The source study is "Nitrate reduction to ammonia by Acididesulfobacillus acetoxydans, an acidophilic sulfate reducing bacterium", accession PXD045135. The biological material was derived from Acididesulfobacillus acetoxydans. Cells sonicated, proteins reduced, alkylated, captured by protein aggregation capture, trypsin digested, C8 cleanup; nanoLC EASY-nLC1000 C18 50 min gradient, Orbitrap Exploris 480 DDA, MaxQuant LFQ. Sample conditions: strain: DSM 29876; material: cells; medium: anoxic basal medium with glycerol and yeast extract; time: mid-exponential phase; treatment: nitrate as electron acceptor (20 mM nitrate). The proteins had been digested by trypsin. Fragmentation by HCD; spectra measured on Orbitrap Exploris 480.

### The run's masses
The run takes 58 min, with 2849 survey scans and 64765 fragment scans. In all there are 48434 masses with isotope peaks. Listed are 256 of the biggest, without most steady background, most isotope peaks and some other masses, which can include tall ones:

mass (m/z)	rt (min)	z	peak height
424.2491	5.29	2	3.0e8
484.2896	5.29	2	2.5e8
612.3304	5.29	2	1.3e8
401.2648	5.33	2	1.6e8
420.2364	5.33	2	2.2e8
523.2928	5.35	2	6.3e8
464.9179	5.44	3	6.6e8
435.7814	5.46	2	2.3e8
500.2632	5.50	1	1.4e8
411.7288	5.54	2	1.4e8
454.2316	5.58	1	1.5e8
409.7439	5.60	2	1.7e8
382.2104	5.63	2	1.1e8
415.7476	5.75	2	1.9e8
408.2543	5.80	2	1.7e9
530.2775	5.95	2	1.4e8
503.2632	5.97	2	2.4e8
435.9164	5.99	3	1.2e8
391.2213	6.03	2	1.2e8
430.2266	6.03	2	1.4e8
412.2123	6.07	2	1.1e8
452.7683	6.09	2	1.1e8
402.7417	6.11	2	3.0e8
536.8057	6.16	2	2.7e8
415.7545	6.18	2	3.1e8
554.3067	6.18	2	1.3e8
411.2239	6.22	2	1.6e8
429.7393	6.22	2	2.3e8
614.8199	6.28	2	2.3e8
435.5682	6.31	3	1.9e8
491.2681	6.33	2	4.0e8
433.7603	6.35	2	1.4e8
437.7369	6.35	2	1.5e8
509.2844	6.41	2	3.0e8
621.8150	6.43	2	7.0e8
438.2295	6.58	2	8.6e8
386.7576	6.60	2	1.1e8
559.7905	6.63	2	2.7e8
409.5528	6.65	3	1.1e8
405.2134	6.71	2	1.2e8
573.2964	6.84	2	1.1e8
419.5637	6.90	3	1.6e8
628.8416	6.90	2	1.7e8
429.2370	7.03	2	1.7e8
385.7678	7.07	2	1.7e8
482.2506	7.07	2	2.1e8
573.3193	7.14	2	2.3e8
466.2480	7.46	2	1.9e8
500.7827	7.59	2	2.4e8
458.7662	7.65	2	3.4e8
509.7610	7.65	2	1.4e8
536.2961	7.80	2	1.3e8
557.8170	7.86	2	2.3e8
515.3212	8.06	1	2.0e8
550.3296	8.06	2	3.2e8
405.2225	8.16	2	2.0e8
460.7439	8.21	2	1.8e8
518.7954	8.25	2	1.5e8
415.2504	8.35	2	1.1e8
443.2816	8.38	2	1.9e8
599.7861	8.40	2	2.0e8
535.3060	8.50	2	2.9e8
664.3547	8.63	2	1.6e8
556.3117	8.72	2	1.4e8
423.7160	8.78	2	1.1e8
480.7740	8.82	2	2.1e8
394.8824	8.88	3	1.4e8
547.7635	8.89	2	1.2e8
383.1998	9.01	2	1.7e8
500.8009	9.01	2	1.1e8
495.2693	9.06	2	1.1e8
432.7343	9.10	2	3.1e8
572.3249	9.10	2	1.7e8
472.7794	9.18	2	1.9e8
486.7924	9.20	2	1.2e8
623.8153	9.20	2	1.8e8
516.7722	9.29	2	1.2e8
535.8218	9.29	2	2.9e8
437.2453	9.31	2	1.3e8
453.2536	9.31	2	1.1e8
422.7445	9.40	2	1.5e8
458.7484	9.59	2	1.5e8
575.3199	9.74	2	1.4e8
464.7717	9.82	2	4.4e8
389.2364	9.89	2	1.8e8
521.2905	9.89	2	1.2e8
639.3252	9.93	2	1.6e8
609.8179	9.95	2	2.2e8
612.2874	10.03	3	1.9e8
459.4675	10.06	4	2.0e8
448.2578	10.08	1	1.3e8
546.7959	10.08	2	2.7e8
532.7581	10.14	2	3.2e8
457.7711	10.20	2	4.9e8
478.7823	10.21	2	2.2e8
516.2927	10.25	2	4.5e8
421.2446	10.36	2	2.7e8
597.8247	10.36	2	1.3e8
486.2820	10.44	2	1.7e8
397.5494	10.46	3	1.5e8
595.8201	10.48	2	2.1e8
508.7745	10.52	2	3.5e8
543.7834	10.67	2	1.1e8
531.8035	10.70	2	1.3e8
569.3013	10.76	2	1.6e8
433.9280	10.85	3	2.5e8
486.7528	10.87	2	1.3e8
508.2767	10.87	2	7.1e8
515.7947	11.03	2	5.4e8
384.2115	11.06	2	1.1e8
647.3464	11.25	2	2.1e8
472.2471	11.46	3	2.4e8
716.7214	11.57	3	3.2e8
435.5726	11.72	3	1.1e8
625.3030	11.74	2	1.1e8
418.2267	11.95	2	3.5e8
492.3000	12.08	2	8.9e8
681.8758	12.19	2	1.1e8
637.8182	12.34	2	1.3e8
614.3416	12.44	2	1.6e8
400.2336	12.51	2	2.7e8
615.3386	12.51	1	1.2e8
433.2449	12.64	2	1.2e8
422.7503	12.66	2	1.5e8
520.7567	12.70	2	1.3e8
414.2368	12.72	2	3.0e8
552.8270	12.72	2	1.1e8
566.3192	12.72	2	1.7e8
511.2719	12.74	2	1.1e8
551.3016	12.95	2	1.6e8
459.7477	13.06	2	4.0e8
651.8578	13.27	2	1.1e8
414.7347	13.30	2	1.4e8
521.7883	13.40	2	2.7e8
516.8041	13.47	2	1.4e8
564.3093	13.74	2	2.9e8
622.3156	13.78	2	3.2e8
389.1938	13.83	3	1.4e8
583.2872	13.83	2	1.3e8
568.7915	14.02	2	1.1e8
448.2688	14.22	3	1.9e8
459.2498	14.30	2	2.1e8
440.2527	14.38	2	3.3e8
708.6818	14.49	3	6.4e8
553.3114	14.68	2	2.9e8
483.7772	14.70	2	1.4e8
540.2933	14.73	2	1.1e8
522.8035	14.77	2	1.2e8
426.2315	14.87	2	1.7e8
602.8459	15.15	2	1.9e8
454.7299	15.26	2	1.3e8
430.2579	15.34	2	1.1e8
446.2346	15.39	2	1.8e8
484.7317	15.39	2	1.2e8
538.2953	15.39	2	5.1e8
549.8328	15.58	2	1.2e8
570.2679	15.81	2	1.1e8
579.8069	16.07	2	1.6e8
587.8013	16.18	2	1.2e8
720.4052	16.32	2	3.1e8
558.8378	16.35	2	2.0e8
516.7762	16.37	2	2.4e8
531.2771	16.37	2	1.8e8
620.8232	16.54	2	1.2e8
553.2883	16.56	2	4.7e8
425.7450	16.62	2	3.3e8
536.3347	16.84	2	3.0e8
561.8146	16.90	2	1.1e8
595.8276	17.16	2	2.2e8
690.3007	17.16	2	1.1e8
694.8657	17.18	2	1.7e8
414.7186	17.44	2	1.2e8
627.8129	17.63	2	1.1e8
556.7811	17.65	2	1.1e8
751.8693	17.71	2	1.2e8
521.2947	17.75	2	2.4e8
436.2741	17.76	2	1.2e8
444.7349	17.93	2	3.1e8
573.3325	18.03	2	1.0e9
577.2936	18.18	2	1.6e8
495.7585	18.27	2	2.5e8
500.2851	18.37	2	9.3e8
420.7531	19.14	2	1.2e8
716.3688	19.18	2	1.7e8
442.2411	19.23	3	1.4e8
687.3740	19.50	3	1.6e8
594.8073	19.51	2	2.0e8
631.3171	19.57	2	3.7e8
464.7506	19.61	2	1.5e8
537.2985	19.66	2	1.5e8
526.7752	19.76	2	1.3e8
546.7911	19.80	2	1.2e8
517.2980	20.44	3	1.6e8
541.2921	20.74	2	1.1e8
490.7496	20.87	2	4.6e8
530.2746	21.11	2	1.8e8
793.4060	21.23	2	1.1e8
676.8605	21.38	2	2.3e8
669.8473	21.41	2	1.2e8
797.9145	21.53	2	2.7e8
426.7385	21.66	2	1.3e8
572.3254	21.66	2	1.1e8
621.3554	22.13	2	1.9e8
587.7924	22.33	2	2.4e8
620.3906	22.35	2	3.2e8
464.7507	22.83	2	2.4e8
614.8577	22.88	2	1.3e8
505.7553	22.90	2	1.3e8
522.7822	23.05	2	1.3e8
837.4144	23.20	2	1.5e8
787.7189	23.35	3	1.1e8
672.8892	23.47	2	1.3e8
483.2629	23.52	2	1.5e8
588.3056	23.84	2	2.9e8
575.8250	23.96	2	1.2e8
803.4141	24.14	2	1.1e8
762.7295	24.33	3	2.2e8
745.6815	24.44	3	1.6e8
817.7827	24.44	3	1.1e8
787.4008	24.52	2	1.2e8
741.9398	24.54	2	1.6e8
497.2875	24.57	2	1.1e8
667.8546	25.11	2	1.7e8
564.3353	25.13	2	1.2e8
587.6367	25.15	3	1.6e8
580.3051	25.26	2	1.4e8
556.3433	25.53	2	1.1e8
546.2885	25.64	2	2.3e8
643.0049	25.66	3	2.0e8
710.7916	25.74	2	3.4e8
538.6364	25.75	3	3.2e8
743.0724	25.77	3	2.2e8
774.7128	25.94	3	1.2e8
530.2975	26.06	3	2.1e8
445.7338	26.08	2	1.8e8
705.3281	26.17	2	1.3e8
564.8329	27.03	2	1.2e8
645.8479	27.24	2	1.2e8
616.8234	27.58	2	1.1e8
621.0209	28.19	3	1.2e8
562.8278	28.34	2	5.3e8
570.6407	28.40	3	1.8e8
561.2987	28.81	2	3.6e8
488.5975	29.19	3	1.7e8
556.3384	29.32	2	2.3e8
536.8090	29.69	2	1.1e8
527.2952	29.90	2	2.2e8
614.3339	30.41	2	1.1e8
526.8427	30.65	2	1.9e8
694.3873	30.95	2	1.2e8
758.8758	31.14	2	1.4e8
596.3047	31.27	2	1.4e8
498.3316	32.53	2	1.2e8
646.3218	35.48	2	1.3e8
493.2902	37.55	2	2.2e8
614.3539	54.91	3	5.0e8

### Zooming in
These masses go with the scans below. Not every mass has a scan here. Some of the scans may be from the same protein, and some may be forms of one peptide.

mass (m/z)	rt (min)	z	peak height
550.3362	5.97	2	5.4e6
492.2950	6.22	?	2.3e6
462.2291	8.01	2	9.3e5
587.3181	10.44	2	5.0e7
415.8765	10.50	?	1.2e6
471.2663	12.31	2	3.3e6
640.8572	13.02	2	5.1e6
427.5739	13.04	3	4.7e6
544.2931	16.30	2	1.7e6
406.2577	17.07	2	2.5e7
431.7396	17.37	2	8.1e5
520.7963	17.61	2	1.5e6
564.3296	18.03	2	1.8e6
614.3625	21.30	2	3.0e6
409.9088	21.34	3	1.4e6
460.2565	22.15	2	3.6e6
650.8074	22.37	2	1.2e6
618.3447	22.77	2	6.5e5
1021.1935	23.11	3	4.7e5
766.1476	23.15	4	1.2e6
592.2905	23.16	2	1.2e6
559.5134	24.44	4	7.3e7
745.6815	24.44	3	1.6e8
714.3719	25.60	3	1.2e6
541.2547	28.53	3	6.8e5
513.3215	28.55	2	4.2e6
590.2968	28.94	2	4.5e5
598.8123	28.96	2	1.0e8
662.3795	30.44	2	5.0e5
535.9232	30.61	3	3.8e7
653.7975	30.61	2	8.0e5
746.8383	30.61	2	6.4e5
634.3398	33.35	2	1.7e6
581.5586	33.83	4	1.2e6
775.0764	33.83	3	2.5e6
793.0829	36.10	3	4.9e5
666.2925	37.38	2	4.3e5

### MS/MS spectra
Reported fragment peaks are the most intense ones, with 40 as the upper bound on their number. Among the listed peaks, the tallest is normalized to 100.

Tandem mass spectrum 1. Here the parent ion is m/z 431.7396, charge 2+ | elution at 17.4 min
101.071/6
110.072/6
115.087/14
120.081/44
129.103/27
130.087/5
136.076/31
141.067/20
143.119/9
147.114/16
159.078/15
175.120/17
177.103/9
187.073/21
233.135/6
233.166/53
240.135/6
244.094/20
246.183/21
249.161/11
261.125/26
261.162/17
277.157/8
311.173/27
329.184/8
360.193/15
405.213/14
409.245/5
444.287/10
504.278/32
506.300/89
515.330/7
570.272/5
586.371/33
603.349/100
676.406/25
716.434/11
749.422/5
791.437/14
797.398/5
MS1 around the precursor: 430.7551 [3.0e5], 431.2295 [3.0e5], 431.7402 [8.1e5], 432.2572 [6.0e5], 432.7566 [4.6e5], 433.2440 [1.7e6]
Call: ADGIPYVK (firm, 99%)
Source protein: Branched-chain amino acid transport system / permease component (DEACI_0591, A0A8S0X5B6)
Peak identities: 129.103 (y1-18), 130.087 (y1-17), 136.076 (imm. Y), 147.114 (y1), 159.078 (a2), 187.073 (b2), 244.094 (b3), 246.183 (y2), 360.193 (PYV internal), 409.245 (y3), 506.300 (y4), 676.406 (y6), 791.437 (y7)

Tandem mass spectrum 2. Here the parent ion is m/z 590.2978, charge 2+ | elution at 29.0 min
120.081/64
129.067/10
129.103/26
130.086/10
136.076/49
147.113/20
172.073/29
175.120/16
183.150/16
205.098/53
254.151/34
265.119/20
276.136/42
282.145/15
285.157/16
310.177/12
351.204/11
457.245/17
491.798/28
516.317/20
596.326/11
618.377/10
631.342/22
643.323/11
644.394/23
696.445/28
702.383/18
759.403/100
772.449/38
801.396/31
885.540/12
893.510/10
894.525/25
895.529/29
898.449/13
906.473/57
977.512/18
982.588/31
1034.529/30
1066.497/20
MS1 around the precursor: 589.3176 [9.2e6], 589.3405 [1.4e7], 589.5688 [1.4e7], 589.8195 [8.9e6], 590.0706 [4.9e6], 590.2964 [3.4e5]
Call: IN(-17.03)APSAWFYK (fair, 70%)
Source protein: Sulfite reductase (NADPH) (DEACI_0668, A0A8S0W6P1), if the peptide is right
Peak identities: 120.081 (imm. F), 129.103 (y1-18), 130.086 (y1-17), 136.076 (imm. Y), 147.113 (y1), 254.151 (a3), 265.119 (b3-17), 282.145 (b3), 310.177 (y2), 457.245 (y3), 643.323 (y4), 801.396 (y6), 898.449 (y7), 1066.497 (y9)

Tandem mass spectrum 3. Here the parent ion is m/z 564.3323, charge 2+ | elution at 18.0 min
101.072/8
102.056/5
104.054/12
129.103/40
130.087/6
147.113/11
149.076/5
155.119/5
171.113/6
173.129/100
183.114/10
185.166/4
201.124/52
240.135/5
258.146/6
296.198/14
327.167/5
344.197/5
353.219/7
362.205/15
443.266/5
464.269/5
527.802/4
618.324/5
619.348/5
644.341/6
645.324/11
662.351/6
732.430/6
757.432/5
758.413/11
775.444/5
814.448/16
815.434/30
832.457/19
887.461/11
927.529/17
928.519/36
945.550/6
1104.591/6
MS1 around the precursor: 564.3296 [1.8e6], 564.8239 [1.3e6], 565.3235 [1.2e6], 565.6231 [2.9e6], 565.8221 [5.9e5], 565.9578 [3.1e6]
Call: unassigned

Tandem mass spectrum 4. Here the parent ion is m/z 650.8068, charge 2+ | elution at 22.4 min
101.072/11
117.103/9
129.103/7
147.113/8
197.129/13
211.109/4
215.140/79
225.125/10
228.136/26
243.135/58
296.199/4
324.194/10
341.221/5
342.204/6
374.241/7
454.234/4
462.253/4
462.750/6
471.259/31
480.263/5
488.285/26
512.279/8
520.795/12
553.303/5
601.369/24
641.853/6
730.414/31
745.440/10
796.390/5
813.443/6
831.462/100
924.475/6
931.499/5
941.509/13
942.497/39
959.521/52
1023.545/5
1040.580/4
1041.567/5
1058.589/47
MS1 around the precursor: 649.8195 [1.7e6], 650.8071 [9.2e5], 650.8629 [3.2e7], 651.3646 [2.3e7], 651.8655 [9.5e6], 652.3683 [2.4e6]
Call: EYPYQLSGGMR (tentative, 60%)
Source protein: ABC transporter (DEACI_1385, A0A8S0XWI3), if the peptide is right
Peak identities: 101.072 (imm. Q)
Likely co-fragmented peptide: EIVQTEINNLK, 2+, precursor 650.86. Ions: 147.113 (y1), 243.135 (b2), 342.204 (b3), 374.241 (y3), 488.285 (y4), 601.369 (y5), 730.414 (y6), 831.462 (y7), 959.521 (y8), 1058.589 (y9)

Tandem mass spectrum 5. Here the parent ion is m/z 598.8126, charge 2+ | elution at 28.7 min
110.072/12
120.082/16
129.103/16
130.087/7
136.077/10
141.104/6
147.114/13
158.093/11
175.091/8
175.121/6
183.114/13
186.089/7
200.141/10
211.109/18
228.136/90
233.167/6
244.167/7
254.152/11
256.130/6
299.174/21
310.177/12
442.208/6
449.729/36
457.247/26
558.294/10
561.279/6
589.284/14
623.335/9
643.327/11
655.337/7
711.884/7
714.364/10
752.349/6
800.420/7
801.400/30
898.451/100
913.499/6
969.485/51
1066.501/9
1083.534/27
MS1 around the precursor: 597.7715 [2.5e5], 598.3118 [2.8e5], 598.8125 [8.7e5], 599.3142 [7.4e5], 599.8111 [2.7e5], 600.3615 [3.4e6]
Call: INAPSAWFYK (firm, 99%)
Source protein: Sulfite reductase (NADPH) (DEACI_0668, A0A8S0W6P1)
Peak identities: 120.082 (imm. F), 129.103 (y1-18), 130.087 (y1-17), 136.077 (imm. Y), 147.114 (y1), 158.093 (NA-28 internal), 186.089 (NA internal), 200.141 (a2), 211.109 (b2-17), 228.136 (b2), 256.130 (APS internal), 299.174 (b3), 310.177 (y2), 442.208 (PSAW internal), 449.729 (y7^2), 457.247 (y3), 589.284 (PSAWF internal), 643.327 (y4), 714.364 (y5), 752.349 (PSAWFY internal), 801.400 (y6), 898.451 (y7), 969.485 (y8), 1066.501 (y9-17), 1083.534 (y9)

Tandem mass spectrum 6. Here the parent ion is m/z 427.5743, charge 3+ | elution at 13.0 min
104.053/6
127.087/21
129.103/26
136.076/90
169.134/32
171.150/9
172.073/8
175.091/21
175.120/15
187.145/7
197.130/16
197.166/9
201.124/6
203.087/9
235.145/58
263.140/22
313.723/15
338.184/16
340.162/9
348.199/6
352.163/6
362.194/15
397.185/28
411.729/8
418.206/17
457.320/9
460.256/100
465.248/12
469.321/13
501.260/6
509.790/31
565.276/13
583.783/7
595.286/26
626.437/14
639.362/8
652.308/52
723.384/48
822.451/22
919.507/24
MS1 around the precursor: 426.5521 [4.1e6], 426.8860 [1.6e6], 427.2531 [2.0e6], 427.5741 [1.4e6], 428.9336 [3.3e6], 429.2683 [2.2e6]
Call: YVVPVKQEYR (firm, 99%)
Source protein: Endonuclease MutS2 (mutS2, A0A8S0XAJ9)
Peak identities: 136.076 (imm. Y), 169.134 (VP-28 internal), 175.120 (y1), 197.130 (VP internal), 235.145 (a2), 263.140 (b2), 338.184 (y2), 362.194 (y5^2), 411.729 (y6^2), 460.256 (y7^2), 509.790 (y8^2), 595.286 (y4), 723.384 (y5), 822.451 (y6), 919.507 (y7)

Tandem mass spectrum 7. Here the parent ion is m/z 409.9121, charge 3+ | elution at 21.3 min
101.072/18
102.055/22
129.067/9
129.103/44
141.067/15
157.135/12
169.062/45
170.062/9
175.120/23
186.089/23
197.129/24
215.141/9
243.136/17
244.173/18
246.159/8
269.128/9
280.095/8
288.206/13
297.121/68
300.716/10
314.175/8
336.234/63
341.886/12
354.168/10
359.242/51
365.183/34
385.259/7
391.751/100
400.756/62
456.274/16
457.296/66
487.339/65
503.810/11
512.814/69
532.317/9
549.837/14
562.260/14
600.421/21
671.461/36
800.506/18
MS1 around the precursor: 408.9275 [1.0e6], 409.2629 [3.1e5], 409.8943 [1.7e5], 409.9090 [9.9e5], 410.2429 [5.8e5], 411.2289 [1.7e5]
Call: EGQLEALKALR (good, 90%)
Source protein: methylaspartate ammonia-lyase (DEACI_0128, A0A8S0WDS4)
Peak identities: 101.072 (imm. Q), 102.055 (a1), 169.062 (b2-18), 175.120 (y1), 186.089 (GQ internal), 215.141 (LE-28 internal), 243.136 (LE internal), 244.173 (y4^2), 288.206 (y2), 297.121 (b3-18), 300.716 (y5^2), 314.175 (LEA internal), 336.234 (y6^2), 359.242 (y3), 391.751 (y7-18^2), 400.756 (y7^2), 457.296 (y8^2), 487.339 (y4), 512.814 (y9-17^2), 549.837 (y10^2), 600.421 (y5), 671.461 (y6), 800.506 (y7)

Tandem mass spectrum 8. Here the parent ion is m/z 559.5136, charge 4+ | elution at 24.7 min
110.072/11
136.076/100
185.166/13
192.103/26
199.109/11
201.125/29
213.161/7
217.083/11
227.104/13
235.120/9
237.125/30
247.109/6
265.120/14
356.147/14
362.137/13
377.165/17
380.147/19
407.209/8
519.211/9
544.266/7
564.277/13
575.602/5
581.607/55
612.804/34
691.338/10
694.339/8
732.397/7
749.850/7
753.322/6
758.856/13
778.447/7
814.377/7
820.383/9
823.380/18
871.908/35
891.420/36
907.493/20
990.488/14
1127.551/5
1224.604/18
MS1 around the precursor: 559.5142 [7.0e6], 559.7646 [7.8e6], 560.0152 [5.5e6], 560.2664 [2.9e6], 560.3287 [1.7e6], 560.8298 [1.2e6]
Call: YTDLPEEYPHVAEFHTMR (firm, 99%)
Source protein: Sulfite reductase (NADPH) (DEACI_0668, A0A8S0W6P1)
Peak identities: 110.072 (imm. H), 136.076 (imm. Y), 199.109 (PE-28 internal), 217.083 (TD internal), 227.104 (PE internal), 235.120 (PH internal), 237.125 (a2), 247.109 (b2-18), 265.120 (b2), 356.147 (PEE internal), 362.137 (b3-18), 380.147 (b3), 407.209 (y3), 519.211 (PEEY internal), 544.266 (y4), 564.277 (y9^2), 581.607 (y14^3), 612.804 (y10^2), 691.338 (y5), 694.339 (y11^2), 749.850 (y12-18^2), 753.322 (PEEYPH internal), 758.856 (y12^2), 814.377 (y13-18^2), 820.383 (y6), 823.380 (y13^2), 871.908 (y14^2), 891.420 (y7), 990.488 (y8), 1127.551 (y9), 1224.604 (y10)

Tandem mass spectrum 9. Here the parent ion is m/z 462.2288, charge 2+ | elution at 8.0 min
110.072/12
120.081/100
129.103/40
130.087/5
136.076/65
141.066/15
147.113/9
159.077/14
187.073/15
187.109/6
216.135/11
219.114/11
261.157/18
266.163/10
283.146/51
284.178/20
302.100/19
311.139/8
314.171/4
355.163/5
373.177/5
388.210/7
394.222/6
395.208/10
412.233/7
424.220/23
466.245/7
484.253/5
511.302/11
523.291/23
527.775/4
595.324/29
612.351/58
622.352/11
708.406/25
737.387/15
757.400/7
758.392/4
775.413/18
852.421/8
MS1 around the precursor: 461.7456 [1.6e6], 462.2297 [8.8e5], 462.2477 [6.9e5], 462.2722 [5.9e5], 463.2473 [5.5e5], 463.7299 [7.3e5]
Call: ADDVVYNK (firm, 99%)
Source protein: DUF86 domain-containing protein (DEACI_1709, A0A8S0Y3Z9)
Peak identities: 129.103 (y1-18), 130.087 (y1-17), 136.076 (imm. Y), 147.113 (y1), 159.077 (a2), 187.073 (b2), 261.157 (y2), 302.100 (b3), 314.171 (DVV internal), 424.220 (y3), 523.291 (y4), 622.352 (y5), 737.387 (y6), 852.421 (y7)
Likely co-fragmented peptide: FYTVQHK, 2+, precursor 461.75. Ions: 311.139 (b2), 412.233 (y3), 511.302 (y4), 612.351 (y5), 775.413 (y6)

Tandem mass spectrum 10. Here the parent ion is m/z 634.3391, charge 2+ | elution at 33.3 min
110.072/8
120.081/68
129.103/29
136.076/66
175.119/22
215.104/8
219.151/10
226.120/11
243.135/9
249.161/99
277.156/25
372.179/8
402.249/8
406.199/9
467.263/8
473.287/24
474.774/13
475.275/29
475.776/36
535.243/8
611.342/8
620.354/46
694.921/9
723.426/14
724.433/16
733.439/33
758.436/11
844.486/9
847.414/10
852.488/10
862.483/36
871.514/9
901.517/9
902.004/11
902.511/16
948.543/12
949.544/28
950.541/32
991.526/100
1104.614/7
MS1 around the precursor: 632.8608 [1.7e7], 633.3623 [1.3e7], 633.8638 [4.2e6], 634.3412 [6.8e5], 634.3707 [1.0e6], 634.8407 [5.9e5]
Call: YIEELFALNR (firm, 99%)
Source protein: Bacteriophage Tuc2009, YjcQ (DEACI_0536, A0A8S0WM17)
Peak identities: 120.081 (imm. F), 136.076 (imm. Y), 175.119 (y1), 243.135 (IE internal), 249.161 (a2), 277.156 (b2), 372.179 (IEE internal), 402.249 (y3), 406.199 (b3), 473.287 (y4), 535.243 (b4), 620.354 (y5), 733.439 (y6), 862.483 (y7), 991.526 (y8), 1104.614 (y9)

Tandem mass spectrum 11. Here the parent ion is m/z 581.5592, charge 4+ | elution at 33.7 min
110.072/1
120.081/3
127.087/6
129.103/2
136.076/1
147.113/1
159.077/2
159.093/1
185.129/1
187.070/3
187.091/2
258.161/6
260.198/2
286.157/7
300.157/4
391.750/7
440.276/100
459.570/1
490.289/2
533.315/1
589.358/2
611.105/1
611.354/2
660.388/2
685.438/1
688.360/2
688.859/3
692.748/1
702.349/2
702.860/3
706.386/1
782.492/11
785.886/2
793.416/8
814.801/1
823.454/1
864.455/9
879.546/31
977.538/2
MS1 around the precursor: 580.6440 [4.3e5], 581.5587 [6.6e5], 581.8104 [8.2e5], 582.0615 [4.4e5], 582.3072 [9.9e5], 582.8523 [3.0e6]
Call: TPKLDELEHGPWPSFVTEIK (good, 90%)
Source protein: Sulfite reductase (NADPH) (DEACI_0668, A0A8S0W6P1)
Peak identities: 110.072 (imm. H), 120.081 (imm. F), 129.103 (y1-18), 147.113 (y1), 159.093 (imm. W), 260.198 (y2), 490.289 (y4), 589.358 (y5), 702.349 (b12^2), 785.886 (b14-17^2), 823.454 (y7)

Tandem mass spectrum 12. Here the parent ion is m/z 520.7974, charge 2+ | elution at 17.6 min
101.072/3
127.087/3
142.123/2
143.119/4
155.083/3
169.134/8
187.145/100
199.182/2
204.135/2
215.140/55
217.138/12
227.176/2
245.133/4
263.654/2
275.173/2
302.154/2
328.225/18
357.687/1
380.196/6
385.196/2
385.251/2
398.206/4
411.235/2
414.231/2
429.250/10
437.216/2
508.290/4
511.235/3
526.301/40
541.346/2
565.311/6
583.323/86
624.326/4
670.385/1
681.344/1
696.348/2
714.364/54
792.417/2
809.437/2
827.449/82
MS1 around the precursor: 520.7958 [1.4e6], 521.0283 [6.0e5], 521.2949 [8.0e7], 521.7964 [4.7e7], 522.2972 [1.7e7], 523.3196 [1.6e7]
Call: GLAEEGVPIR (good, 90%)
Source protein: Uroporphyrinogen decarboxylase (DEACI_0708, A0A8S0W6Q3)
Peak identities: 143.119 (a2), 385.251 (y3), 541.346 (y5), 670.385 (y6)
Likely co-fragmented peptide: TILMGPPGAGK, 2+, precursor 521.29. Ions: 204.135 (y2), 215.140 (b2), 275.173 (y3), 328.225 (b3), 526.301 (y6), 583.323 (y7), 714.364 (y8), 827.449 (y9)

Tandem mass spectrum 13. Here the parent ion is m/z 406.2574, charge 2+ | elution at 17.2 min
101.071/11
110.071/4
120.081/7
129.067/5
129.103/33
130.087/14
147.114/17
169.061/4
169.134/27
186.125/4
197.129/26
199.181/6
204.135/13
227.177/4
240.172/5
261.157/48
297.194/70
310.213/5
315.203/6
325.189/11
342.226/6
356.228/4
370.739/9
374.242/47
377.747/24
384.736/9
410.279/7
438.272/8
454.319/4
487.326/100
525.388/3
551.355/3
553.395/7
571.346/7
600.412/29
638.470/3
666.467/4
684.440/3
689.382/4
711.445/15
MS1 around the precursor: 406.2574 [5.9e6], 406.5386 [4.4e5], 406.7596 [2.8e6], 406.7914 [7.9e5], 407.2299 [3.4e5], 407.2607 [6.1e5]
Call: GAT(-18.01)ILLGGK (good, 90%)
Source protein: Sulfite reductase (NADPH) (DEACI_0668, A0A8S0W6P1)
Peak identities: 101.071 (a2), 129.067 (b2), 129.103 (y1-18), 130.087 (y1-17), 147.114 (y1), 169.134 (T(-18.01)I-28 internal), 186.125 (y2-18), 197.129 (T(-18.01)I internal), 199.181 (IL-28 internal), 204.135 (y2), 227.177 (IL internal), 261.157 (y3), 297.194 (a4), 310.213 (T(-18.01)IL internal), 325.189 (b4), 342.226 (y7^2), 356.228 (y4-18), 374.242 (y4), 377.747 (y8^2), 410.279 (a5), 438.272 (b5), 487.326 (y5), 551.355 (b6), 600.412 (y6)

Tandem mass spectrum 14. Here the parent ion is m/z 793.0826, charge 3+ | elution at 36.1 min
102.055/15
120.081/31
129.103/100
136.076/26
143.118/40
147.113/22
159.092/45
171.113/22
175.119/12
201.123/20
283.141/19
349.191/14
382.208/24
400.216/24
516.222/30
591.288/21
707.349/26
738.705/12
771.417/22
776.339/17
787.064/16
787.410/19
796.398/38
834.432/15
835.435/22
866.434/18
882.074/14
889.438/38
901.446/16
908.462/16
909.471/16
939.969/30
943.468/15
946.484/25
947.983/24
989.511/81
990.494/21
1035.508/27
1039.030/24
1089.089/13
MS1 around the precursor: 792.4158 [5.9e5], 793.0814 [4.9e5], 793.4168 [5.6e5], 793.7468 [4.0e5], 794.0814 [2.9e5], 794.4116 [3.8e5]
Call: GDKVSLWGAVDTLAEKDFAAQR (good, 90%)
Source protein: BON domain protein (DEACI_2082, A0A8S0Y300)
Peak identities: 102.055 (imm. E), 120.081 (imm. F), 143.118 (AV-28 internal), 159.092 (imm. W), 171.113 (AV internal), 175.119 (y1), 201.123 (SL internal), 283.141 (b3-18), 382.208 (b4-18), 400.216 (b4), 707.349 (y6), 787.064 (p-18^3), 787.410 (y15-18^2), 796.398 (y15^2), 835.435 (y7), 889.438 (y16^2), 946.484 (y8-18), 989.511 (y18^2), 1035.508 (y9), 1039.030 (y19^2)

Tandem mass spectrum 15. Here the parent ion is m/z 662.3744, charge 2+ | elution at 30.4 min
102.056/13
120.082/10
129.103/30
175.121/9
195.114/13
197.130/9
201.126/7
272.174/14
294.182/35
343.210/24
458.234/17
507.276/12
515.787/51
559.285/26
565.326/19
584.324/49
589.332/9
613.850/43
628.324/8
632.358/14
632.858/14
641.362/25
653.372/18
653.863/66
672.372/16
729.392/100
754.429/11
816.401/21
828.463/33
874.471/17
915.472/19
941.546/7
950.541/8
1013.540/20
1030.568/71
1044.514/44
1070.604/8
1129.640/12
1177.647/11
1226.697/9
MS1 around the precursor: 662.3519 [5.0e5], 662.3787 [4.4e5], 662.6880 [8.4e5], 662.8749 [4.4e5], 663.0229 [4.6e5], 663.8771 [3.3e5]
Call: PPVPQMVFRPR (firm, 99%)
Source protein: Sulfite reductase (NADPH) (DEACI_0668, A0A8S0W6P1)
Peak identities: 120.082 (imm. F), 175.121 (y1), 195.114 (b2), 197.130 (PV internal), 272.174 (y2), 294.182 (b3), 507.276 (y8-17^2), 515.787 (y8^2), 565.326 (y9^2), 613.850 (y10^2), 653.372 (p-18^2), 653.863 (p-17^2), 1013.540 (y8-17), 1030.568 (y8), 1129.640 (y9), 1226.697 (y10)

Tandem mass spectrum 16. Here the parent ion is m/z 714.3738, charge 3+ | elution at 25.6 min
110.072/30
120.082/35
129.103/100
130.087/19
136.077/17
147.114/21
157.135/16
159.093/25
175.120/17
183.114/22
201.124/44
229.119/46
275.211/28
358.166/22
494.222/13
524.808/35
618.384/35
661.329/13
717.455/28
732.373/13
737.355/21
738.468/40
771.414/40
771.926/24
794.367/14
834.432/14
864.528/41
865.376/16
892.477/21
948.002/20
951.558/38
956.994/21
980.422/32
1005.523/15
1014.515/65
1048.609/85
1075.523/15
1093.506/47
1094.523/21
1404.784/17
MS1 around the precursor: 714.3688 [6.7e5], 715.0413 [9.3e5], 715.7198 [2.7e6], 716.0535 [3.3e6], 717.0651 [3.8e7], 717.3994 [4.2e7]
Call: LDELEHGPW(+15.99)PSFVTEIKK (fair, 70%); LDELEHGP(+15.99)WPSFVTEIKK (speculative, 5%)
Source protein: Sulfite reductase (NADPH) (DEACI_0668, A0A8S0W6P1), if the peptide is right
Peak identities for the leading candidate: 110.072 (imm. H), 120.082 (imm. F), 129.103 (y1-18), 130.087 (y1-17), 147.114 (y1), 159.093 (imm. W), 201.124 (a2), 229.119 (b2), 275.211 (y2), 358.166 (b3), 524.808 (y9^2), 618.384 (y5), 717.455 (y6), 737.355 (b6), 771.414 (y13^2), 794.367 (b7), 864.528 (y7), 892.477 (y15^2), 948.002 (y16-18^2), 951.558 (y8), 956.994 (y16^2), 1014.515 (y17^2), 1048.609 (y9), 1093.506 (b9)

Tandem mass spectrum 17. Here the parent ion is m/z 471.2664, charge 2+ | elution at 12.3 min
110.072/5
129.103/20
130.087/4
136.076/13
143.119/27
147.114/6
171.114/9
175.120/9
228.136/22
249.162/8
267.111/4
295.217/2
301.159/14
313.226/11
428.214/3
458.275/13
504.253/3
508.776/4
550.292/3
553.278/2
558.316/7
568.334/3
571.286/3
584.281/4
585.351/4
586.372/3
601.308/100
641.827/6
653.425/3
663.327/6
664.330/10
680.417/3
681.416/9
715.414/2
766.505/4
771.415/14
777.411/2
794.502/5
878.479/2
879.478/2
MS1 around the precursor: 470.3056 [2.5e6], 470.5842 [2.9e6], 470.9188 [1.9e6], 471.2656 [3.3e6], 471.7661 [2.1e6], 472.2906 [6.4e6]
Call: GLGIPQNSR (firm, 99%)
Source protein: DUF86 domain-containing protein (DEACI_1709, A0A8S0Y3Z9)
Peak identities: 143.119 (a2), 171.114 (b2), 175.120 (y1), 228.136 (b3), 301.159 (y5^2), 504.253 (y4), 584.281 (y5-17), 601.308 (y5), 771.415 (y7)
Likely co-fragmented peptide: KHEHYEKPSVR, 3+, precursor 470.58. Ions: 458.275 (y4), 586.372 (y5), 715.414 (y6), 878.479 (y7)

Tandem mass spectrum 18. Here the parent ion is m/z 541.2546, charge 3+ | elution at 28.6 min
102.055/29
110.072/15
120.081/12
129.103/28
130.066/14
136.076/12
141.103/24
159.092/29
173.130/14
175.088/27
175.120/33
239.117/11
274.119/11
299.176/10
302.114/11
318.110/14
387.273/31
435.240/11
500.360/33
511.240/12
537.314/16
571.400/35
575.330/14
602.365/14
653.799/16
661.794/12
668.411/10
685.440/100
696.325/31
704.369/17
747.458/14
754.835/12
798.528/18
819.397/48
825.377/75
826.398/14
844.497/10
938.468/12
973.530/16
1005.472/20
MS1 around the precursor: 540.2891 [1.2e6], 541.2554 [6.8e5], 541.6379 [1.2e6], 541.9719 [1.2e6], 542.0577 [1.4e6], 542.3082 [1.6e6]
Call: IWDWW(+15.99)DENGKTR (speculative, 35%); IWDW(+15.99)WDENGKTR (speculative, 20%); IW(+15.99)DWWDENGKTR (speculative, 15%)
Source protein: Sulfite reductase (NADPH) (DEACI_0668, A0A8S0W6P1), if the peptide is right
Peak identities for the leading candidate: 102.055 (imm. E), 159.092 (imm. W), 175.120 (y1), 511.240 (y8^2), 575.330 (y5), 661.794 (y10^2), 704.369 (y6), 754.835 (y11^2), 819.397 (y7)

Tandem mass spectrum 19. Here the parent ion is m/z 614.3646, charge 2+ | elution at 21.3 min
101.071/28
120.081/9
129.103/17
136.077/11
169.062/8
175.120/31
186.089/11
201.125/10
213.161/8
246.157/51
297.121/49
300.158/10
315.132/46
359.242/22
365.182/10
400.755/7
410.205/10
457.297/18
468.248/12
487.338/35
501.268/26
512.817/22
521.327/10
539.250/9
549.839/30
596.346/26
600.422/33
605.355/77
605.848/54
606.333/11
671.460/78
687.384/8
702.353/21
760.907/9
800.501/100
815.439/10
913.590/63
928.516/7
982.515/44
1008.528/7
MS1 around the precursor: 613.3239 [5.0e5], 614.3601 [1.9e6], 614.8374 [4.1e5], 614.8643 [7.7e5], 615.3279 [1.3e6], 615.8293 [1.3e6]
The same neutral mass as scan 7, at another charge and at about the same time. Shared peaks include scan 7's y3, y4, y5, y6, y7, y7^2, y8^2 and y10^2.
Call: EGQLEALKALR (good, 90%)
Source protein: methylaspartate ammonia-lyase (DEACI_0128, A0A8S0WDS4)
Peak identities: 101.071 (imm. Q), 169.062 (b2-18), 175.120 (y1), 186.089 (GQ internal), 297.121 (b3-18), 315.132 (b3), 359.242 (y3), 400.755 (y7^2), 410.205 (b4-18), 457.297 (y8^2), 487.338 (y4), 512.817 (y9-17^2), 521.327 (y9^2), 539.250 (b5-18), 549.839 (y10^2), 600.422 (y5), 605.355 (p-18^2), 605.848 (p-17^2), 671.460 (y6), 800.501 (y7), 913.590 (y8)

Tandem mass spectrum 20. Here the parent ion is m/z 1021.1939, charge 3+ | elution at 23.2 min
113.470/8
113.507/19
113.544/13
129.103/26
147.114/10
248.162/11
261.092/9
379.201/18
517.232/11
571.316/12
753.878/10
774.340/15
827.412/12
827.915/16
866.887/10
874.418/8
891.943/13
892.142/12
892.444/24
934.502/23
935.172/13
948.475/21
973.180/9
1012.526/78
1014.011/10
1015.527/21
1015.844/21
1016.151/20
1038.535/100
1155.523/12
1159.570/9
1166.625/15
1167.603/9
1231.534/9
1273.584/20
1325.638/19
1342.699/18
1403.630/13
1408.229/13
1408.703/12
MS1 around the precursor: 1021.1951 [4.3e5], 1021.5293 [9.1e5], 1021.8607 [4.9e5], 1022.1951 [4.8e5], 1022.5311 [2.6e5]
Call: MEEPMRPQGVGLKAEELKPGQTLYMTK (good, 90%)
Source protein: Endonuclease MutS2 (mutS2, A0A8S0XAJ9)
Peak identities: 129.103 (y1-18), 147.114 (y1), 248.162 (y2), 261.092 (b2), 379.201 (y3), 753.878 (b14-18^2), 774.340 (b6), 827.412 (b15^2), 827.915 (b15^2 13C), 891.943 (b16^2), 892.444 (b16^2 13C), 934.502 (y25^3), 948.475 (b17^2), 1012.526 (b18^2), 1015.527 (p-17^3), 1038.535 (y9), 1155.523 (b10), 1166.625 (y10), 1325.638 (b12)

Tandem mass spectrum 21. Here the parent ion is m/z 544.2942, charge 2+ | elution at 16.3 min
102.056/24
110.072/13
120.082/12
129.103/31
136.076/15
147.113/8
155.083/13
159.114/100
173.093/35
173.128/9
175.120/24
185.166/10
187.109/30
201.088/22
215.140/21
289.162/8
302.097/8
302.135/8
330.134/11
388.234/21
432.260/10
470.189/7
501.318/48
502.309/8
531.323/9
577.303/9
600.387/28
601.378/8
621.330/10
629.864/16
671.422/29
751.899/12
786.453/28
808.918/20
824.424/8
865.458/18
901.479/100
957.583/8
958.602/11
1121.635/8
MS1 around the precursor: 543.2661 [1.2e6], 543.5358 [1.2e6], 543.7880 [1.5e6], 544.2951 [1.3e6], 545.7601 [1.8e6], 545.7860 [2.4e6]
Call: SVDDAVLVNR (firm, 99%)
Source protein: BON domain protein (DEACI_2082, A0A8S0Y300)
Peak identities: 159.114 (a2), 175.120 (y1), 187.109 (b2), 289.162 (y2), 302.135 (b3), 330.134 (VDD internal), 388.234 (y3), 470.189 (b5-18), 501.318 (y4), 600.387 (y5), 671.422 (y6), 786.453 (y7), 901.479 (y8)

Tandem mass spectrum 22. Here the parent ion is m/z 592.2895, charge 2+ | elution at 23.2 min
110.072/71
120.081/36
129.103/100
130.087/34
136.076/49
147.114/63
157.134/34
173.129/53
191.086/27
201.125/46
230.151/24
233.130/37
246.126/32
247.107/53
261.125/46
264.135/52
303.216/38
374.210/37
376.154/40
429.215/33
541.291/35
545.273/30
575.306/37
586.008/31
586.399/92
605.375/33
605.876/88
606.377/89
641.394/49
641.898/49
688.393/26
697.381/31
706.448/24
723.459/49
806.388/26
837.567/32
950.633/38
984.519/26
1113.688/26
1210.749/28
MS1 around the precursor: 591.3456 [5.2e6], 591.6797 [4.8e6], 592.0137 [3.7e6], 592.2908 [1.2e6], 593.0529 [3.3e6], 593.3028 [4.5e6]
Call: M(+15.99)ANYLGELEK (good, 90%)
Source protein: methylaspartate ammonia-lyase (DEACI_0128, A0A8S0WDS4)
Peak identities: 129.103 (y1-18), 130.087 (y1-17), 136.076 (imm. Y), 147.114 (y1), 191.086 (a2), 545.273 (b5-64), 575.306 (y5), 688.393 (y6)

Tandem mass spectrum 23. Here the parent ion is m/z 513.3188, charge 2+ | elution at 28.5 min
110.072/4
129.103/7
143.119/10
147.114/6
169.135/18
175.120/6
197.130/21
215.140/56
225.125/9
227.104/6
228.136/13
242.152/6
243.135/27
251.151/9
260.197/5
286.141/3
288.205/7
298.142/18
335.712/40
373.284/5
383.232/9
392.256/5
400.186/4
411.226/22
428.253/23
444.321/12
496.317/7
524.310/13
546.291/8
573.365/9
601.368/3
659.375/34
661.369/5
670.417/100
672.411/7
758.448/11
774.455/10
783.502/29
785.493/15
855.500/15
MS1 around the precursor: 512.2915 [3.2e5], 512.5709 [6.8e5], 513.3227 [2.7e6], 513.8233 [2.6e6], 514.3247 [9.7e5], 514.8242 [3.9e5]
Call: EILPEAILK (firm, 99%)
Source protein: UPF0735 ACT domain-containing protein DEACI_2608 (DEACI_2608, A0A8S0WPM4)
Peak identities: 129.103 (y1-18), 147.114 (y1), 215.140 (a2), 225.125 (b2-18), 227.104 (PE internal), 243.135 (b2), 260.197 (y2), 298.142 (PEA internal), 335.712 (y6^2), 373.284 (y3), 392.256 (y7^2), 411.226 (LPEA internal), 444.321 (y4), 524.310 (PEAIL internal), 573.365 (y5), 670.417 (y6), 783.502 (y7)
Likely co-fragmented peptide: GLPVIEELR, 2+, precursor 513.31. Ions: 175.120 (y1), 288.205 (y2), 546.291 (y4), 659.375 (y5), 758.448 (y6), 855.500 (y7)

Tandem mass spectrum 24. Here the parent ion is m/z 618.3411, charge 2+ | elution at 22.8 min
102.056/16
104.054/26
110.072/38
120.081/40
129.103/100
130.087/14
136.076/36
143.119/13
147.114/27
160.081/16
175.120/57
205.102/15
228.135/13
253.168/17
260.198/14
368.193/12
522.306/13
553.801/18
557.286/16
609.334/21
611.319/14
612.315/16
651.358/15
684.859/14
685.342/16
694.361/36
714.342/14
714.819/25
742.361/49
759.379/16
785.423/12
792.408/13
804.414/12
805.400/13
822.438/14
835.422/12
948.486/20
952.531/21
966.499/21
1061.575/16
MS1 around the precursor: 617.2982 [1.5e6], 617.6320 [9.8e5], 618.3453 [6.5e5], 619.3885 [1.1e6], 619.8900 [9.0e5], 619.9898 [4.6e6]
Call: IRESVESFLR (firm, 99%)
Source protein: Endonuclease MutS2 (mutS2, A0A8S0XAJ9)
Peak identities: 102.056 (imm. E), 120.081 (imm. F), 175.120 (y1), 253.168 (b2-17), 522.306 (y4), 609.334 (p-18^2), 651.358 (y5), 948.486 (b8), 966.499 (y8), 1061.575 (b9)

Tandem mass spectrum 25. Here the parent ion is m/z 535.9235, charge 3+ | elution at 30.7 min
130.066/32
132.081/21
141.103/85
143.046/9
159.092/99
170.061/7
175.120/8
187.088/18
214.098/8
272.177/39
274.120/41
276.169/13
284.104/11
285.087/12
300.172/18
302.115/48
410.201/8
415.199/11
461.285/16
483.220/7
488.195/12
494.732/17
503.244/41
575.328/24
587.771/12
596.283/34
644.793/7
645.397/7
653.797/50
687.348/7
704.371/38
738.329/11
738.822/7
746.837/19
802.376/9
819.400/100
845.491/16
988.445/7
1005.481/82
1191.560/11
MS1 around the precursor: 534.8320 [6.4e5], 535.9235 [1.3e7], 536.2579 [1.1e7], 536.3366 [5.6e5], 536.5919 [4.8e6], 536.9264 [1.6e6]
Call: IWDWWDENGKTR (firm, 99%)
Source protein: Sulfite reductase (NADPH) (DEACI_0668, A0A8S0W6P1)
Peak identities: 159.092 (imm. W), 175.120 (y1), 272.177 (a2), 274.120 (WD-28 internal), 276.169 (y2), 300.172 (b2), 302.115 (WD internal), 410.201 (y7^2), 415.199 (b3), 461.285 (y4), 488.195 (WDW internal), 494.732 (y8-17^2), 503.244 (y8^2), 575.328 (y5), 587.771 (y9-17^2), 596.283 (y9^2), 644.793 (y10-18^2), 653.797 (y10^2), 687.348 (y6-17), 704.371 (y6), 738.329 (y11-17^2), 746.837 (y11^2), 802.376 (y7-17), 819.400 (y7), 988.445 (y8-17), 1005.481 (y8), 1191.560 (y9)

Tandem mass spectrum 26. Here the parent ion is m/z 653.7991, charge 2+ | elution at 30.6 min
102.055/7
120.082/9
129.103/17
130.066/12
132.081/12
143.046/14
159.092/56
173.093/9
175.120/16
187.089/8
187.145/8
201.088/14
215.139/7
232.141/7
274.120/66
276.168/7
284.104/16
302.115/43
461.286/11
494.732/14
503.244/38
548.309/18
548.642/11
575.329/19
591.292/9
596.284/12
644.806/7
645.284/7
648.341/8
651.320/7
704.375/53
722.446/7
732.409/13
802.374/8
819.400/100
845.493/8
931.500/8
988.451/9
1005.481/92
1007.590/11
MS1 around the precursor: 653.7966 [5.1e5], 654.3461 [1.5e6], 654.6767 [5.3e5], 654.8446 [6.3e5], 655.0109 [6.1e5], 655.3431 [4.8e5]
Relative to scan 25, this peptide measures about 299.17 Da lighter. The two peak together, so the shorter may have broken off the longer in the ion source. Recurring here: scan 25's y2, y4, y5, y6, y7, y8, y8^2 and y9^2.
Call: DWWDENGKTR (firm, 99%)
Source protein: Sulfite reductase (NADPH) (DEACI_0668, A0A8S0W6P1)
Peak identities: 102.055 (imm. E), 159.092 (imm. W), 175.120 (y1), 274.120 (a2), 276.168 (y2), 284.104 (b2-18), 302.115 (b2), 461.286 (y4), 494.732 (y8-17^2), 503.244 (y8^2), 575.329 (y5), 596.284 (y9^2), 645.284 (p-17^2), 704.375 (y6), 802.374 (y7-17), 819.400 (y7), 988.451 (y8-17), 1005.481 (y8)

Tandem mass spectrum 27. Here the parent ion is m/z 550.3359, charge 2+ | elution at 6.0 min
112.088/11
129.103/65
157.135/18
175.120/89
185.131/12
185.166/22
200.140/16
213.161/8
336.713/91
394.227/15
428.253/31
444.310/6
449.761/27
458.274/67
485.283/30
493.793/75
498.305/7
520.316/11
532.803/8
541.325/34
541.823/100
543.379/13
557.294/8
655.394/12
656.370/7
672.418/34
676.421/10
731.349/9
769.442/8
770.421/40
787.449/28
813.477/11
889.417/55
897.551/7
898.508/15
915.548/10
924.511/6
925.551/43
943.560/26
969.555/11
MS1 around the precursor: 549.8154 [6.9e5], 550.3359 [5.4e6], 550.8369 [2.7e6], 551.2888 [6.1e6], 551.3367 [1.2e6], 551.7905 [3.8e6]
Call: IAKDEVIRR (firm, 99%)
Source protein: ABC transporter (DEACI_1085, A0A8S0WEX2)
Peak identities: 112.088 (imm. R-17), 157.135 (a2), 175.120 (y1), 185.131 (b2), 185.166 (VI-28 internal), 200.140 (AK internal), 213.161 (VI internal), 336.713 (y5^2), 394.227 (y6^2), 428.253 (b4), 444.310 (y3), 449.761 (y7-17^2), 458.274 (y7^2), 485.283 (y8-17^2), 493.793 (y8^2), 498.305 (EVIR internal), 541.325 (p-18^2), 541.823 (p-17^2), 543.379 (y4), 557.294 (b5), 655.394 (y5-17), 656.370 (b6), 672.418 (y5), 769.442 (b7), 770.421 (y6-17), 787.449 (y6), 897.551 (a8), 898.508 (y7-17), 915.548 (y7), 925.551 (b8), 969.555 (y8-17)

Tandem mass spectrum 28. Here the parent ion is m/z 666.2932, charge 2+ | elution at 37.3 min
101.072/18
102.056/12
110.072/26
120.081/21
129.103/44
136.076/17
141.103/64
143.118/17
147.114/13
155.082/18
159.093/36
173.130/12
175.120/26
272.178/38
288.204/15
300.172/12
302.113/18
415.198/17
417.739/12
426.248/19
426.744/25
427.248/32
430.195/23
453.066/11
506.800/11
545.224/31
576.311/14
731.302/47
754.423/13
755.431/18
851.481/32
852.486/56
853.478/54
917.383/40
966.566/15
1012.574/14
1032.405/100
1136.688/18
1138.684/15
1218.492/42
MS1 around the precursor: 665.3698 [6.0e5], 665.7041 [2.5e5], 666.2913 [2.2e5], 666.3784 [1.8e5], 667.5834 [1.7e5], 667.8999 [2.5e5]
Relative to scan 25, the neutral mass is about 274.18 Da lighter. Shared peaks include that scan's b2 and b3. Moved by the same mass: scan 25's y6 to 430.195 (y4 here), y7 to 545.224 (y5 here), y8 to 731.302 (y6 here), y9 to 917.383 (y7 here).
Call: IWDWWDEN(-17.03)GK (fair, 70%)
Source protein: Sulfite reductase (NADPH) (DEACI_0668, A0A8S0W6P1), if the peptide is right
Peak identities: 102.056 (imm. E), 129.103 (y1-18), 147.114 (y1), 159.093 (imm. W), 272.178 (a2), 300.172 (b2), 415.198 (b3), 430.195 (y4), 545.224 (y5), 731.302 (y6), 917.383 (y7), 1032.405 (y8), 1218.492 (y9)

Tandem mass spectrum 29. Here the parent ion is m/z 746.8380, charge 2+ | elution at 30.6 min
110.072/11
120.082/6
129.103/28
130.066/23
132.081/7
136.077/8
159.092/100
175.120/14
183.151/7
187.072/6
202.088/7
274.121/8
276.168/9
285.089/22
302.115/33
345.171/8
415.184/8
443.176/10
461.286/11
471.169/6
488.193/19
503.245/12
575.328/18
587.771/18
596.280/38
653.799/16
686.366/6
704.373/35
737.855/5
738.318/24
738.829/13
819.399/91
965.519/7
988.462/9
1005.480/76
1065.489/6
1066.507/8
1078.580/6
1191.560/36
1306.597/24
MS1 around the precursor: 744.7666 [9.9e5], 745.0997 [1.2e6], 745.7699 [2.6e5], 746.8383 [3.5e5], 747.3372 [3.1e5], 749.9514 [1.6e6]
Compared with scan 25, this peptide measures about 113.09 Da lighter. The two peak together, so the shorter may have broken off the longer in the ion source. Recurring here: scan 25's y5, y6, y7, y8, y8^2, y9, y9^2 and y10^2. Moved by the same mass: that scan's b3 to 302.115 (b2 here).
Call: WDWWDENGKTR (firm, 99%)
Source protein: Sulfite reductase (NADPH) (DEACI_0668, A0A8S0W6P1)
Peak identities: 159.092 (imm. W), 175.120 (y1), 274.121 (a2), 276.168 (y2), 302.115 (b2), 461.286 (y4), 488.193 (b3), 503.245 (y8^2), 575.328 (y5), 587.771 (y9-17^2), 596.280 (y9^2), 653.799 (y10^2), 686.366 (y6-18), 704.373 (y6), 738.318 (p-17^2), 819.399 (y7), 988.462 (y8-17), 1005.480 (y8), 1191.560 (y9), 1306.597 (y10)

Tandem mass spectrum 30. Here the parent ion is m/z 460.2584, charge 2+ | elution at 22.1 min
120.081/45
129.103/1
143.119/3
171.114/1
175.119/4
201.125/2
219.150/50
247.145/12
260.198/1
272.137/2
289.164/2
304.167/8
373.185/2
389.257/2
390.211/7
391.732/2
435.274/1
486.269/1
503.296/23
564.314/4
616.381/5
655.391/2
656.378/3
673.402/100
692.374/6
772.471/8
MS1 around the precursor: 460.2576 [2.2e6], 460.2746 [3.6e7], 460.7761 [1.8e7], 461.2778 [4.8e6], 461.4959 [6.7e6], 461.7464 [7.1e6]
Call: AGVQEFLR (firm, 99%)
Source protein: Endonuclease MutS2 (mutS2, A0A8S0XAJ9)
Peak identities: 120.081 (imm. F), 175.119 (y1), 435.274 (y3), 564.314 (y4), 692.374 (y5)
Likely co-fragmented peptide: FVGILTNR, 2+, precursor 460.27. Ions: 247.145 (b2), 289.164 (y2), 304.167 (b3), 390.211 (y3), 503.296 (y4), 616.381 (y5), 673.402 (y6), 772.471 (y7)

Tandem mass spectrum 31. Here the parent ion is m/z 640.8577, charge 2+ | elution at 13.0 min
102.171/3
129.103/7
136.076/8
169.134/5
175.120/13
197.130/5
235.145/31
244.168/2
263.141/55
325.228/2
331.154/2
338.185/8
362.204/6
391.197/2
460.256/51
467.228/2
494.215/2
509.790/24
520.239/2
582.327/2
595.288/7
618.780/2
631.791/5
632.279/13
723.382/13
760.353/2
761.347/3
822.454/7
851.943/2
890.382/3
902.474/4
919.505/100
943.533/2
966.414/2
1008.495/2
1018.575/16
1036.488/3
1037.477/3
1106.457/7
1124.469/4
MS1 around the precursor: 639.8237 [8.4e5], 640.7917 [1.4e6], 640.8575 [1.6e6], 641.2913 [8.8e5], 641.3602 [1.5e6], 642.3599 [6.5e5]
The same neutral mass as scan 6, in a different charge state and at about the same time. Recurring here: that scan's y1, y2, y4, y5, y6, y7, y7^2 and y8^2.
Call: YVVPVKQEYR (firm, 99%)
Source protein: Endonuclease MutS2 (mutS2, A0A8S0XAJ9)
Peak identities: 136.076 (imm. Y), 169.134 (VP-28 internal), 175.120 (y1), 197.130 (VP internal), 235.145 (a2), 263.141 (b2), 325.228 (PVK internal), 338.185 (y2), 460.256 (y7^2), 467.228 (y3), 509.790 (y8^2), 582.327 (PVKQE internal), 595.288 (y4), 723.382 (y5), 822.454 (y6), 902.474 (y7-17), 919.505 (y7), 943.533 (b8), 1018.575 (y8)
Likely co-fragmented peptide: RSAWMEETDR, 2+, precursor 640.79. Ions: 391.197 (y3), 520.239 (y4), 761.347 (b6), 890.382 (b7), 1106.457 (b9), 1124.469 (y9)

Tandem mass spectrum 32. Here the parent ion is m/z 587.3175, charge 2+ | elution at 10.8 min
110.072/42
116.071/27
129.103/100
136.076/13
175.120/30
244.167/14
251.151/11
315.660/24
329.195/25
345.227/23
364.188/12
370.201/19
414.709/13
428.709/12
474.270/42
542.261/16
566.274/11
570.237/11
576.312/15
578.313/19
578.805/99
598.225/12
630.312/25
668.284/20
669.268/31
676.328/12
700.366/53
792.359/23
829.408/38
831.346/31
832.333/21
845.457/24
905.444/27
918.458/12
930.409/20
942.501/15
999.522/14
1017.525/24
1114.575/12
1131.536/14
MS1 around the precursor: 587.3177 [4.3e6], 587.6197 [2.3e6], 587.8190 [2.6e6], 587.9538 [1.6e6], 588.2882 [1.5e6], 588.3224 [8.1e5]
Call: RVLESDELGR (firm, 99%)
Source protein: 4Fe-4S ferredoxin-type iron-sulfur binding domain profile (DEACI_2104, A0A8S0XX31)
Peak identities: 175.120 (y1), 345.227 (y3), 474.270 (y4), 578.313 (p-18^2), 578.805 (p-17^2), 676.328 (y6), 700.366 (b6), 829.408 (b7), 918.458 (y8), 942.501 (b8), 999.522 (b9), 1017.525 (y9)
Likely co-fragmented peptide: HLHQNPELSYHEEK, 3+, precursor 587.62. Ions: 251.151 (b2), 542.261 (y4), 630.312 (b5), 792.359 (y6), 905.444 (y7), 1131.536 (y9)

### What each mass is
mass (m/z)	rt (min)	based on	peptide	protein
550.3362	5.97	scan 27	IAKDEVIRR	ABC transporter (A0A8S0WEX2)
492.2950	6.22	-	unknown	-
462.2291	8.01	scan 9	ADDVVYNK	DUF86 domain-containing protein (A0A8S0Y3Z9)
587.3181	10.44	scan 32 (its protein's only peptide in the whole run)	RVLESDELGR	4Fe-4S ferredoxin-type iron-sulfur binding domain profile (A0A8S0XX31) (rests on one peptide)
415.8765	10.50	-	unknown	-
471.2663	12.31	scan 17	GLGIPQNSR	DUF86 domain-containing protein (A0A8S0Y3Z9)
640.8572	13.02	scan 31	YVVPVKQEYR	mutS2
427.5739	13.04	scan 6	YVVPVKQEYR	mutS2
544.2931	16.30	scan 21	SVDDAVLVNR	BON domain protein (A0A8S0Y300)
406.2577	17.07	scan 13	GAT(-18.01)ILLGGK	Sulfite reductase (NADPH) (A0A8S0W6P1)
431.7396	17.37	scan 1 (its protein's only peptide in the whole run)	ADGIPYVK	Branched-chain amino acid transport system / permease component (A0A8S0X5B6) (rests on one peptide)
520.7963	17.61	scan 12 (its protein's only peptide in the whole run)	GLAEEGVPIR	Uroporphyrinogen decarboxylase (A0A8S0W6Q3) (rests on one peptide)
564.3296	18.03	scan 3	unknown	-
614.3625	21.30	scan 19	EGQLEALKALR	methylaspartate ammonia-lyase (A0A8S0WDS4)
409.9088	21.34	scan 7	EGQLEALKALR	methylaspartate ammonia-lyase (A0A8S0WDS4)
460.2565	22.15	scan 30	AGVQEFLR	mutS2
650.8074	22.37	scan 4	EYPYQLSGGMR (uncertain)	ABC transporter (A0A8S0XWI3), if the peptide is right
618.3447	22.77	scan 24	IRESVESFLR	mutS2
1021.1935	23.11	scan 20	MEEPMRPQGVGLKAEELKPGQTLYMTK	mutS2
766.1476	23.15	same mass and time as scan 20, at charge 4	MEEPMRPQGVGLKAEELKPGQTLYMTK	mutS2
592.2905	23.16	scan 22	M(+15.99)ANYLGELEK	methylaspartate ammonia-lyase (A0A8S0WDS4)
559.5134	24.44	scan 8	YTDLPEEYPHVAEFHTMR	Sulfite reductase (NADPH) (A0A8S0W6P1)
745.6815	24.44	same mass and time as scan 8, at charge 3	YTDLPEEYPHVAEFHTMR	Sulfite reductase (NADPH) (A0A8S0W6P1)
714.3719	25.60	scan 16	LDELEHGPW(+15.99)PSFVTEIKK (uncertain)	Sulfite reductase (NADPH) (A0A8S0W6P1), if the peptide is right
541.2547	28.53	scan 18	IWDWW(+15.99)DENGKTR (only a guess)	Sulfite reductase (NADPH) (A0A8S0W6P1), if the peptide is right
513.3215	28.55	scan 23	EILPEAILK	UPF0735 ACT domain-containing protein DEACI_2608 (A0A8S0WPM4)
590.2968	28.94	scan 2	IN(-17.03)APSAWFYK (uncertain)	Sulfite reductase (NADPH) (A0A8S0W6P1), if the peptide is right
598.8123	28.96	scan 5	INAPSAWFYK	Sulfite reductase (NADPH) (A0A8S0W6P1)
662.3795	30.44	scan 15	PPVPQMVFRPR	Sulfite reductase (NADPH) (A0A8S0W6P1)
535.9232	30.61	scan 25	IWDWWDENGKTR	Sulfite reductase (NADPH) (A0A8S0W6P1)
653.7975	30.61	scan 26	DWWDENGKTR	Sulfite reductase (NADPH) (A0A8S0W6P1)
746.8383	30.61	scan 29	WDWWDENGKTR	Sulfite reductase (NADPH) (A0A8S0W6P1)
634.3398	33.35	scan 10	YIEELFALNR	Bacteriophage Tuc2009, YjcQ (A0A8S0WM17)
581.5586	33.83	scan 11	TPKLDELEHGPWPSFVTEIK	Sulfite reductase (NADPH) (A0A8S0W6P1)
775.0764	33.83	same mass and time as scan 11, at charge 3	TPKLDELEHGPWPSFVTEIK	Sulfite reductase (NADPH) (A0A8S0W6P1)
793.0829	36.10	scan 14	GDKVSLWGAVDTLAEKDFAAQR	BON domain protein (A0A8S0Y300)
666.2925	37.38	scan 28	IWDWWDEN(-17.03)GK (uncertain)	Sulfite reductase (NADPH) (A0A8S0W6P1), if the peptide is right

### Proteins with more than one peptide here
- Scans 5, 8, 11, 13, 15, 25, 26 and 29: 8 peptides of Sulfite reductase (NADPH) (DEACI_0668, A0A8S0W6P1). These scans cover residues 6-25, 71-98, 297-305, 338-349 and 371-381 of its 395 residues. Scans 2, 16, 18 and 28 may belong here too.
- Scans 6, 20, 24, 30 and 31: 4 peptides of Endonuclease MutS2 (mutS2, A0A8S0XAJ9). These scans cover residues 167-176, 196-205, 623-649 and 756-763 of its 789 residues.
- Scans 7, 19 and 22: 2 peptides of methylaspartate ammonia-lyase (DEACI_0128, A0A8S0WDS4). These scans cover residues 254-263 and 282-292 of its 425 residues.
- Scans 9 and 17: 2 peptides of DUF86 domain-containing protein (DEACI_1709, A0A8S0Y3Z9). These scans cover residues 2-9 and 63-71 of its 136 residues.
- Scans 14 and 21: 2 peptides of BON domain protein (DEACI_2082, A0A8S0Y300). These scans cover residues 35-56 and 149-158 of its 295 residues.